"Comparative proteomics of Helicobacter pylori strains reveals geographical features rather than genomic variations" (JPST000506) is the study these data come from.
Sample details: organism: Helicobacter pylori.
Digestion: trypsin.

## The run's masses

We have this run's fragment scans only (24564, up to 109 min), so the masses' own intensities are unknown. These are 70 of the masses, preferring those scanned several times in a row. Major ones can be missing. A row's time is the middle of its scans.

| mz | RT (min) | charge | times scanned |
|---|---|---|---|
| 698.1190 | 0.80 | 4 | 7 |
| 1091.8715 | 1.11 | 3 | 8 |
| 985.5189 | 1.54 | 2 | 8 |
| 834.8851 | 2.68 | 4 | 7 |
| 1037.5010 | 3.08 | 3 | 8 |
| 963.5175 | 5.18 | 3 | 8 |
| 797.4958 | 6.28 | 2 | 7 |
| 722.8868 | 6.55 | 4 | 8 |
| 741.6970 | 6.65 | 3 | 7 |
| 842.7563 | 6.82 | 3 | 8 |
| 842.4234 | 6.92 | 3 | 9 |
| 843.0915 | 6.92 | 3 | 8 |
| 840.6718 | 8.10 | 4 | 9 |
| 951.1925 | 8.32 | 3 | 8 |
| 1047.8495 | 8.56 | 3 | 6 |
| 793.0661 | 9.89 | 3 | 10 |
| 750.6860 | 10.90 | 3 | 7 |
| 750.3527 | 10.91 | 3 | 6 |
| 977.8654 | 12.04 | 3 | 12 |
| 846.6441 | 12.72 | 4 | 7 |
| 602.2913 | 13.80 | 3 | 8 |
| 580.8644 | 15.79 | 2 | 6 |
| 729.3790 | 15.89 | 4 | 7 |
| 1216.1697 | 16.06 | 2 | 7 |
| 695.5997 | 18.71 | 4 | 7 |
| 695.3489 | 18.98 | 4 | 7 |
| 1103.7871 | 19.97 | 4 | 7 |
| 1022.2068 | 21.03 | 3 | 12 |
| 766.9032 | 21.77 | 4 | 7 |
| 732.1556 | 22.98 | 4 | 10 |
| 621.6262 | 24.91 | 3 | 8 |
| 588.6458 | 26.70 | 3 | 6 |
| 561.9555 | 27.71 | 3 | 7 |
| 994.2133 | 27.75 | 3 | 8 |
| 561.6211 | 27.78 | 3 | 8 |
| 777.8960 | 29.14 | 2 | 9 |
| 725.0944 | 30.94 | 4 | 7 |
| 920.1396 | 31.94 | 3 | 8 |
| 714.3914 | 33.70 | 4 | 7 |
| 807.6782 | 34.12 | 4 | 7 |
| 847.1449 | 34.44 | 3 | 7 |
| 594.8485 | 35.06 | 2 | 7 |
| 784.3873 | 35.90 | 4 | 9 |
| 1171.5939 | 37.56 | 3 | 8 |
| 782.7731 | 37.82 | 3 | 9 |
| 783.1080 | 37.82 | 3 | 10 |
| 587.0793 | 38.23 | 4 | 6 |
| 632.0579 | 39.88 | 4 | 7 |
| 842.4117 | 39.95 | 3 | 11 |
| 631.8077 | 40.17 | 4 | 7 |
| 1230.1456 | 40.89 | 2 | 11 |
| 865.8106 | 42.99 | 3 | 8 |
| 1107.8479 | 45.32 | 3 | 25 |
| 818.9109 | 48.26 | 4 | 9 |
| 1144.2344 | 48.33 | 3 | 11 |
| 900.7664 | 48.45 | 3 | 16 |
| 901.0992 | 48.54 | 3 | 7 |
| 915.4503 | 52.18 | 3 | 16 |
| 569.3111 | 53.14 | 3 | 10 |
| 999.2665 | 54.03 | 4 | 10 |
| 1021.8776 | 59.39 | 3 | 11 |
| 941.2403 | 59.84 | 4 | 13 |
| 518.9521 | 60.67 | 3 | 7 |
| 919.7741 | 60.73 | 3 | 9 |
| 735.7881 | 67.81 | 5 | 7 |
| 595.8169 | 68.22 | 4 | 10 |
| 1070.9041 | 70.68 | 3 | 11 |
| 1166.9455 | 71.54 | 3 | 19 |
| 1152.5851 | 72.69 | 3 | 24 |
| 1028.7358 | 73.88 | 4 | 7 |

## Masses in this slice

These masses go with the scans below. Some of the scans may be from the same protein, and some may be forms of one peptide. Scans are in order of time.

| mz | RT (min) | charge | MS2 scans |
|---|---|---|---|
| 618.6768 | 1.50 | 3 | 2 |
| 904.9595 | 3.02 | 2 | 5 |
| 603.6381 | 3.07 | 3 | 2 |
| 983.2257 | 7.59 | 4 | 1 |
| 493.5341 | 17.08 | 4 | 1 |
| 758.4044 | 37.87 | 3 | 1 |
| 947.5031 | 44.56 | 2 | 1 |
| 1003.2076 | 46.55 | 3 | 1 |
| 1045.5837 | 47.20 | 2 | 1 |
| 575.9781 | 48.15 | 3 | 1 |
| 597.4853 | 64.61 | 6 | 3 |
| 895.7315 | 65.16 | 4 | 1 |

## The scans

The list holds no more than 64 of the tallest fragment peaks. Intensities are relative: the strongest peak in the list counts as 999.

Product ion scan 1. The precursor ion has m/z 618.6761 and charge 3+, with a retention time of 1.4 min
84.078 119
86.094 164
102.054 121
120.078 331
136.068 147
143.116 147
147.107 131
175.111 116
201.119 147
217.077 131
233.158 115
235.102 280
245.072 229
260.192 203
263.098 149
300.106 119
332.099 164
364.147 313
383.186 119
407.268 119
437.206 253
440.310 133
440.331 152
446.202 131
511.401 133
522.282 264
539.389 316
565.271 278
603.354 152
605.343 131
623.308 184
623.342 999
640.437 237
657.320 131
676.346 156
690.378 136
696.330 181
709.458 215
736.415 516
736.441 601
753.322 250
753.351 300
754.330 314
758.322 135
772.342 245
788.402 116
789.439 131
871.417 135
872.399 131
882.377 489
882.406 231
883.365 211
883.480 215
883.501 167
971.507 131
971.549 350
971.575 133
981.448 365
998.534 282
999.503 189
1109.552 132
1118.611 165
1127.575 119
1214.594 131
Interpreted peaks:
- 86.094: L/I immonium
- 102.054: E immonium
- 120.078: F immonium
- 260.192: y2
- 407.268: y3
- 440.331: b4
- 511.401: a5
- 522.282: y4
- 539.389: b5
- 623.342: y5
- 640.437: b6
- 709.458: b7-H2O
- 736.415: y6
- 883.501: y7
- 971.549: b9
- 998.534: y8
- 1109.552: y9-H2O
- 1118.611: b10
- 1127.575: y9
- 1214.594: y10
Possible peptides:
1. KVVLVTSEDFLTDFLK, 0.99
Source protein: Chromosomal replication initiator protein DnaA (dnaA, O26057)

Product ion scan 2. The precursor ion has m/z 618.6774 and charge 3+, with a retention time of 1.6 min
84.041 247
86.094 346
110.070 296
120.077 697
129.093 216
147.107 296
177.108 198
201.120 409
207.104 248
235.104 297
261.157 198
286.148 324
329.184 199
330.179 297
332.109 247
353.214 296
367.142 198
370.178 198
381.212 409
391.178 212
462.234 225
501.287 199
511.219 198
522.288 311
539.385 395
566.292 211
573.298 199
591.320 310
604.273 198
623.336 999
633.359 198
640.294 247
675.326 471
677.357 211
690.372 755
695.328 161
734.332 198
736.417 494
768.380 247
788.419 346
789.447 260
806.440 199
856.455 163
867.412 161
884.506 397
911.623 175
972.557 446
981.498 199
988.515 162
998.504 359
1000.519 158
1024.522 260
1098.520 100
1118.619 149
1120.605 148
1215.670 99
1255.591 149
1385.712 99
The same precursor as scan 1 and at about the same time. Recurring here: that scan's b5, b10, y4, y5 and y6.
Interpreted peaks:
- 86.094: L/I immonium
- 332.109: int. SED
- 522.288: y4
- 539.385: b5
- 623.336: y5
- 736.417: y6
- 981.498: y8-NH3
- 998.504: y8
- 1118.619: b10
Possible peptides:
1. KVVLVTSEDFLTDFLK, 0.90
Source protein: Chromosomal replication initiator protein DnaA (dnaA, O26057)

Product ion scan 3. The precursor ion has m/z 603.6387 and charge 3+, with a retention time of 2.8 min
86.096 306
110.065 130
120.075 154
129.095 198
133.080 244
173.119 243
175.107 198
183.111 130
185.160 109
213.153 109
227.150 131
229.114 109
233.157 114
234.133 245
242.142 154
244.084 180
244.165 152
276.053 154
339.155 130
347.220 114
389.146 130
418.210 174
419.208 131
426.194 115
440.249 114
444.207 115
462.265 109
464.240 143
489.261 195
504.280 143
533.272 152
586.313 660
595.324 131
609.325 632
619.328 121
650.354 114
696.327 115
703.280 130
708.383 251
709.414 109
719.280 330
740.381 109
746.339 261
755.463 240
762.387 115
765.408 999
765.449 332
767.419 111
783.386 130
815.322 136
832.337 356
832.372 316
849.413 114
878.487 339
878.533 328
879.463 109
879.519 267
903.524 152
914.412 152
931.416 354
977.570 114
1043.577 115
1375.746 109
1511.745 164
Interpreted peaks:
- 86.096: L/I immonium
- 183.111: b2-H2O
- 389.146: int. C[Carbamidomethyl]DI
- 426.194: b4-H2O
- 444.207: b4
- 609.325: y5
- 708.383: y6
- 719.280: b6
- 740.381: y13^2
- 765.408: y7
- 815.322: b7-NH3
- 832.337: b7
- 878.487: y8
- 931.416: b8
- 977.570: y9
Possible peptides:
1. SLENC[Carbamidomethyl]DIVLGVFDLSK, 0.99
Source protein: tRNA modification GTPase MnmE (mnmE, A0AAE7TSR3)

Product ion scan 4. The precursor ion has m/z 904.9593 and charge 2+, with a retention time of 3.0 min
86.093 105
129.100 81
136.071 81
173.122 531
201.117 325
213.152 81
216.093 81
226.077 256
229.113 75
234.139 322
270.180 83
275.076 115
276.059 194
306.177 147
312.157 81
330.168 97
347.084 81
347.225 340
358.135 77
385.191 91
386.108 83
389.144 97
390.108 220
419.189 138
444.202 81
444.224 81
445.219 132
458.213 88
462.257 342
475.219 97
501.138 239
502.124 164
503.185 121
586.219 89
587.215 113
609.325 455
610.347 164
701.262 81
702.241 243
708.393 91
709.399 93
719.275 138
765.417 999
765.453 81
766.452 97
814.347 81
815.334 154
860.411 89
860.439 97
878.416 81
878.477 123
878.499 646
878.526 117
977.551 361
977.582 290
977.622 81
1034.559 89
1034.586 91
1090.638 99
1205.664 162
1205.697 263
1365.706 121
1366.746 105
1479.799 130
Same neutral mass as scan 3, in a different charge state and at about the same time. The peaks in common include that scan's b4, b6, y5, y6, y7, y8 and y9.
Interpreted peaks:
- 270.180: int. VLG
- 312.157: b3-H2O
- 330.168: b3
- 347.225: y3
- 390.108: int. NC[Carbamidomethyl]D
- 444.202: b4
- 462.257: y4
- 586.219: b5-H2O
- 587.215: b5-NH3
- 609.325: y5
- 701.262: b6-H2O
- 702.241: b6-NH3
- 708.393: y6
- 719.275: b6
- 765.417: y7
- 814.347: b7-H2O
- 815.334: b7-NH3
- 878.499: y8
- 977.582: y9
- 1090.638: y10
- 1205.664: y11
- 1365.706: y12
Possible peptides:
1. SLENC[Carbamidomethyl]DIVLGVFDLSK, 0.99
Source protein: tRNA modification GTPase MnmE (mnmE, A0AAE7TSR3)

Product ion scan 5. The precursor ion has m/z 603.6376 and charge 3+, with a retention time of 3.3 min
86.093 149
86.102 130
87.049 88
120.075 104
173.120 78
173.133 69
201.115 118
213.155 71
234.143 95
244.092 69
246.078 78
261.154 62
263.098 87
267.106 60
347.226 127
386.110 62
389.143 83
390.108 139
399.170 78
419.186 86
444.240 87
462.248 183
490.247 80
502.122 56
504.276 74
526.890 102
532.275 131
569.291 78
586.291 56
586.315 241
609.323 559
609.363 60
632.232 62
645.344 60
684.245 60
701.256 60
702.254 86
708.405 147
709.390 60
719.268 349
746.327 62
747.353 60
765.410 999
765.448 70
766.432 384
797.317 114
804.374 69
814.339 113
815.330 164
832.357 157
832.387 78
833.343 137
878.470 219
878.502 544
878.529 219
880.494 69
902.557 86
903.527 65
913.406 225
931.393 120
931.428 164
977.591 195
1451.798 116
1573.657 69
The same precursor as scan 3. Shared peaks include that scan's b6, b8, y5, y7 and y8.
Interpreted peaks:
- 234.143: y2
- 244.092: int. EN
- 347.226: y3
- 390.108: int. NC[Carbamidomethyl]D
- 444.240: y4-H2O
- 462.248: y4
- 609.323: y5
- 701.256: b6-H2O
- 702.254: b6-NH3
- 708.405: y6
- 719.268: b6
- 765.410: y7
- 814.339: b7-H2O
- 815.330: b7-NH3
- 832.357: b7
- 878.502: y8
- 913.406: b8-H2O
- 931.428: b8
Possible peptides:
1. SLENC[Carbamidomethyl]DIVLGVFDLSK, 0.99
Source protein: tRNA modification GTPase MnmE (mnmE, A0AAE7TSR3)

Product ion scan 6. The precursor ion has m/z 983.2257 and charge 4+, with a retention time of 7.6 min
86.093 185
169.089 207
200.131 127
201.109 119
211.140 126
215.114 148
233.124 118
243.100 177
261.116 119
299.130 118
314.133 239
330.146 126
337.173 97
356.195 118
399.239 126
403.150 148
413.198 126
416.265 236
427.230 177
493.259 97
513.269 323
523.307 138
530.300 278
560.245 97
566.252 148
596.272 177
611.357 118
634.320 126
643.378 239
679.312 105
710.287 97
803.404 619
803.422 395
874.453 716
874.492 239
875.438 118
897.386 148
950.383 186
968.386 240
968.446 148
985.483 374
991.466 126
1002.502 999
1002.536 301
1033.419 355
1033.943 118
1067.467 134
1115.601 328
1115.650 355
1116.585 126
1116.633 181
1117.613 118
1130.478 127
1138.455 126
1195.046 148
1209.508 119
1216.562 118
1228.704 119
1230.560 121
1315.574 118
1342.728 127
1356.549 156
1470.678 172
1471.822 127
Interpreted peaks:
- 356.195: int. QNI
- 399.239: y4-NH3
- 403.150: int. TGED
- 416.265: y4
- 427.230: int. LAQN
- 513.269: y5-NH3
- 530.300: y5
- 566.252: b5
- 596.272: int. PYSFT
- 643.378: y6
- 803.422: y7
- 874.453: y8
- 950.383: b9-H2O
- 968.386: b9
- 985.483: y9-NH3
- 1002.502: y9
- 1033.419: b18^2
- 1067.467: b10
- 1115.601: y10
- 1195.046: b21^2
- 1209.508: b11-H2O
- 1228.704: y11
- 1230.560: b22^2
- 1342.728: y12
- 1356.549: b12
Possible peptides:
1. APYSFTGEDVC[Carbamidomethyl]EIQC[Carbamidomethyl]HGNPLLAQNILQAC[Carbamidomethyl]LNLGAR, 0.90
Source protein: tRNA modification GTPase MnmE (mnmE, A0AAE7TSR3)

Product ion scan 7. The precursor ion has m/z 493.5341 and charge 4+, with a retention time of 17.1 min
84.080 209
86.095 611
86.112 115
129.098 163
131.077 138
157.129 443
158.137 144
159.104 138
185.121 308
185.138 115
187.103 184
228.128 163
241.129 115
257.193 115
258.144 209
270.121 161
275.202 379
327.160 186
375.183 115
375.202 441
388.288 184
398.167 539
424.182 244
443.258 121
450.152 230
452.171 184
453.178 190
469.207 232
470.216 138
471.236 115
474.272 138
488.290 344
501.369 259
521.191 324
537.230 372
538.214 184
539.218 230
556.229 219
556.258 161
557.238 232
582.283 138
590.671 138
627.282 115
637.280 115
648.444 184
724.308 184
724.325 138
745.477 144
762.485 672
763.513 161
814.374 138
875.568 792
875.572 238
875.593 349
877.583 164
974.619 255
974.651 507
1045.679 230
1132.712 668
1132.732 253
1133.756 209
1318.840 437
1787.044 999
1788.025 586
Interpreted peaks:
- 84.080: K-NH3 immonium
- 86.095: L/I immonium
- 258.144: int. ASV
- 375.202: int. LNF
- 388.288: y3
- 398.167: int. PGNE
- 469.207: int. PGNEA
- 474.272: int. VLNF
- 501.369: y4
- 582.283: b6
- 648.444: y5
- 762.485: y6
- 875.572: y7
- 974.651: y8
- 1045.679: y9
- 1132.712: y10
Possible peptides:
1. AIPGNEASVSAVLNFLIKK, 0.99
Source protein: Ribonuclease J (rnj, P56185)

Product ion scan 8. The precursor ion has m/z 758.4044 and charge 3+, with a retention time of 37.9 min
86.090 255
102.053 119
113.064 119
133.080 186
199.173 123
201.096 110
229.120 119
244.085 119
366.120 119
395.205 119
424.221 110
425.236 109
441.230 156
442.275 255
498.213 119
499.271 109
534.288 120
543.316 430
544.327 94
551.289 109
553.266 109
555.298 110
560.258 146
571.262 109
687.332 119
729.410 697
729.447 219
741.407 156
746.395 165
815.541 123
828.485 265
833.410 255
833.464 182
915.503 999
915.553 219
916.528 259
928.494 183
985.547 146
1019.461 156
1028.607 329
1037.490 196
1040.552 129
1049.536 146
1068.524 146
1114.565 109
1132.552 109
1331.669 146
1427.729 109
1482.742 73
Interpreted peaks:
- 442.275: y4
- 543.316: y5
- 729.410: y6
- 828.485: y7
- 915.503: y8
- 928.494: b8
- 1028.607: y9
- 1132.552: b10
- 1427.729: b13-H2O
Possible peptides:
1. LPSKEELMGM[Oxidation]LLSVWTAPVR, 0.80
2. LPSKEELM[Oxidation]GMLLSVWTAPVR, 0.10
Source protein: a variant or close relative of Large ribosomal subunit protein uL10 (rplJ, P56036)

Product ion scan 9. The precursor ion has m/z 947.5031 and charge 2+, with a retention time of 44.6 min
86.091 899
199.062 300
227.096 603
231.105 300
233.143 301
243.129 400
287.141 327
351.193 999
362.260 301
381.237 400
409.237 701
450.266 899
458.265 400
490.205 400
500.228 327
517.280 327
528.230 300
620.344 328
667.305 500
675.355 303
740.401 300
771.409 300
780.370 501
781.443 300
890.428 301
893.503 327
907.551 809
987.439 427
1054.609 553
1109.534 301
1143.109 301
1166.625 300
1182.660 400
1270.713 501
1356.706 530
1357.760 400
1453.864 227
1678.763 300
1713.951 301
Interpreted peaks:
- 409.237: b4
- 450.266: y4
- 1054.609: y10
- 1182.660: y11
- 1356.706: y13
Possible peptides:
1. [Gln->pyro-Glu]-QALLESSQFSSLGLVGFK, 0.90
Source protein: Ribonuclease J (rnj, P56185)

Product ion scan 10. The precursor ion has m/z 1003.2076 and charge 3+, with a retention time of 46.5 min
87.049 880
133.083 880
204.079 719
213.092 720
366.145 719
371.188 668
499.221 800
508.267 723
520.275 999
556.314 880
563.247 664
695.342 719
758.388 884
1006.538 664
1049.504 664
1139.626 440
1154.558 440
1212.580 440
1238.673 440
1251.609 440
Interpreted peaks: none made
Possible peptides: unidentified

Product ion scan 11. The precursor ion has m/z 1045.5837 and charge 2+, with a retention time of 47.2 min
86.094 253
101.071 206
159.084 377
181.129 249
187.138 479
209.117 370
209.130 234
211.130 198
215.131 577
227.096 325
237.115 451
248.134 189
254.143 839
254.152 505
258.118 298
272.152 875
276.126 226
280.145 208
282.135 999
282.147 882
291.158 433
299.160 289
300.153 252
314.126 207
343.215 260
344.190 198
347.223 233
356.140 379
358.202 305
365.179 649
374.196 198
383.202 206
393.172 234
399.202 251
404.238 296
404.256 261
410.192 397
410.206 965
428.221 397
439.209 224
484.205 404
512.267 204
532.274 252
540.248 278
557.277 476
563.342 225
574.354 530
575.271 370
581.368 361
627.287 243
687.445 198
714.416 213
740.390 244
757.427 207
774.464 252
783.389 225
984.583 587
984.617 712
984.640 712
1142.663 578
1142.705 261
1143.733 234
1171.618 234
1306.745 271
Interpreted peaks:
- 86.094: L/I immonium
- 101.071: Q immonium
- 282.147: b2-H2O
- 300.153: b2
- 404.256: y4
- 410.206: b3-H2O
- 428.221: b3
- 532.274: int. PLYGT
- 557.277: b4-H2O
- 574.354: y6
- 575.271: b4
- 581.368: int. PLSLGL
- 687.445: y7
- 774.464: y8
- 984.617: y10
- 1142.663: y12
Possible peptides:
1. [Carbamidomethyl]-ELQFPLYGTPLSLGLIGSK, 0.60
2. E[Carbamidomethyl]LQFPLYGTPLSLGLIGSK, 0.10
Source protein: Ribonuclease J (rnj, P56185), if the peptide is right

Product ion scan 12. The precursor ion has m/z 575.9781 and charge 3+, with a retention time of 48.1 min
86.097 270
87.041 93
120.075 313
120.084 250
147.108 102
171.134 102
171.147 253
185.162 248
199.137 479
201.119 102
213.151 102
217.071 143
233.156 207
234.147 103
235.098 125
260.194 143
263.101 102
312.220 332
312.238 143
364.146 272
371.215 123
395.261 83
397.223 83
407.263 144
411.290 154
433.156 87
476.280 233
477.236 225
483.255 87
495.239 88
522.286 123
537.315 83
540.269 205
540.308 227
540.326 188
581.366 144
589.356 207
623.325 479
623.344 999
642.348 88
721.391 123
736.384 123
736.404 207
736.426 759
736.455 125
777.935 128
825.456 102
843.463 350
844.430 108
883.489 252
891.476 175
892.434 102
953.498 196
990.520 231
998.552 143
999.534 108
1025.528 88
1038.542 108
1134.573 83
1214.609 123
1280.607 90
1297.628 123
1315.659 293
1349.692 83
Compared with scan 1, this peptide measures about 128.09 Da lighter. The peaks in common include that scan's y2, y3, y4, y5, y6, y7 and y10. Shifted by that mass: scan 1's b5 to 411.290 (b4 here), b9 to 843.463 (b8 here), b10 to 990.520 (b9 here).
Interpreted peaks:
- 86.097: L/I immonium
- 120.084: F immonium
- 171.147: a2
- 260.194: y2
- 407.263: y3
- 411.290: b4
- 433.156: int. TSED
- 477.236: int. DFLT
- 522.286: y4
- 581.366: b6-H2O
- 623.344: y5
- 736.426: y6
- 843.463: b8
- 883.489: y7
- 990.520: b9
- 1214.609: y10
- 1297.628: y11-H2O
- 1315.659: y11
Possible peptides:
1. VVLVTSEDFLTDFLK, 0.99
Source protein: Chromosomal replication initiator protein DnaA (dnaA, O26057)

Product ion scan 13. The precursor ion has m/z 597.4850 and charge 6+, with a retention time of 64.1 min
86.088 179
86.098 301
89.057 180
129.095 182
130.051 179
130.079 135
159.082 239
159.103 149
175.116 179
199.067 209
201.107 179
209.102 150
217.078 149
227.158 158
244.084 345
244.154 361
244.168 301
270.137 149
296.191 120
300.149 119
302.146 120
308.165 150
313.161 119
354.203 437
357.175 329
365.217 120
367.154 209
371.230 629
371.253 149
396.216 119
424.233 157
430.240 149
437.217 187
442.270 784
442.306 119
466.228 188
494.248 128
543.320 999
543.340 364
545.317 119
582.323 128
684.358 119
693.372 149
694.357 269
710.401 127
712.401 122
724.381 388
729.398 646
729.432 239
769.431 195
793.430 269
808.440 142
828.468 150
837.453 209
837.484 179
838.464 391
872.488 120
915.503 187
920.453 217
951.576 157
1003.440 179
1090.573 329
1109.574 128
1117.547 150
Interpreted peaks:
- 86.098: L/I immonium
- 175.116: y1
- 199.067: b2-H2O
- 217.078: b2
- 354.203: y3-NH3
- 371.230: y3
- 442.270: y4
- 543.320: y5
- 729.398: y6
- 828.468: y7
- 915.503: y8
- 920.453: b9-H2O
- 1090.573: b11-H2O
- 1117.547: b21-NH3^2
Possible peptides:
1. ESVSVAHVEAVSKLPSKEELMGMLLSVWTAPVR, 0.60
Source protein: a variant or close relative of Large ribosomal subunit protein uL10 (rplJ, P56036), if the peptide is right

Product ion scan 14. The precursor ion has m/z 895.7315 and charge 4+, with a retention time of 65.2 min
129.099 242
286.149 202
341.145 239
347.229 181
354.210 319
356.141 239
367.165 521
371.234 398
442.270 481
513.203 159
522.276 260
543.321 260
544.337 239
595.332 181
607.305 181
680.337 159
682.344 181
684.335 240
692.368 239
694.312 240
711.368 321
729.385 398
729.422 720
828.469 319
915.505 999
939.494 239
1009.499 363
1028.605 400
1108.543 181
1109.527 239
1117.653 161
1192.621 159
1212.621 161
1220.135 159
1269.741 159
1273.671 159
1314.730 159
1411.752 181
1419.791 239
Interpreted peaks:
- 354.210: y3-NH3
- 371.234: y3
- 442.270: y4
- 543.321: y5
- 828.469: y7
- 915.505: y8
- 939.494: b18^2
- 1009.499: b10
- 1028.605: y9
- 1108.543: b11
- 1220.135: b23^2
Possible peptides:
1. ESVSVAHVEAVSKLPSKEELMGMLLSVWTAPVR, 0.90
Source protein: a variant or close relative of Large ribosomal subunit protein uL10 (rplJ, P56036)

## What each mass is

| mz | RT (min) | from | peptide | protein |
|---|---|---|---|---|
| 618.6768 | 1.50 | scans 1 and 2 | KVVLVTSEDFLTDFLK | dnaA |
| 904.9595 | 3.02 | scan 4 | SLENC[Carbamidomethyl]DIVLGVFDLSK | mnmE |
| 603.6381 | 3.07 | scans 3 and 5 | SLENC[Carbamidomethyl]DIVLGVFDLSK | mnmE |
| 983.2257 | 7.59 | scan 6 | APYSFTGEDVC[Carbamidomethyl]EIQC[Carbamidomethyl]HGNPLLAQNILQAC[Carbamidomethyl]LNLGAR | mnmE |
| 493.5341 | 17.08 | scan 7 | AIPGNEASVSAVLNFLIKK | rnj |
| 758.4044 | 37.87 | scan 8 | LPSKEELMGM[Oxidation]LLSVWTAPVR (site uncertain) | a variant or close relative of rplJ |
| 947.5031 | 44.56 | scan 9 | [Gln->pyro-Glu]-QALLESSQFSSLGLVGFK | rnj |
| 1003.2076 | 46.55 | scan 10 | unknown | - |
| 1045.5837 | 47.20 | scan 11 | [Carbamidomethyl]-ELQFPLYGTPLSLGLIGSK (uncertain) | rnj, if the peptide is right |
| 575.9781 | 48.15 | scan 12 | VVLVTSEDFLTDFLK | dnaA |
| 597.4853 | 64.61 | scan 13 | ESVSVAHVEAVSKLPSKEELMGMLLSVWTAPVR (uncertain) | a variant or close relative of rplJ, if the peptide is right |
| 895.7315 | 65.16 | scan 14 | ESVSVAHVEAVSKLPSKEELMGMLLSVWTAPVR | a variant or close relative of rplJ |

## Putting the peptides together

- Scans 1, 2 and 12: 2 peptides of Chromosomal replication initiator protein DnaA (dnaA, O26057). These scans cover residues 173-188 of its 457 residues.
- Scans 3, 4, 5 and 6: 2 peptides of tRNA modification GTPase MnmE (mnmE, A0AAE7TSR3). These scans cover residues 67-101 and 289-304 of its 450 residues.
- Scans 7 and 9: 2 peptides of Ribonuclease J (rnj, P56185). These scans cover residues 467-485 and 612-629 of its 689 residues. Scan 11 may belong here too.
- Scans 8 and 14: 2 peptides of Large ribosomal subunit protein uL10 (rplJ, P56036) or of its close relatives. Scan 13 may belong here too.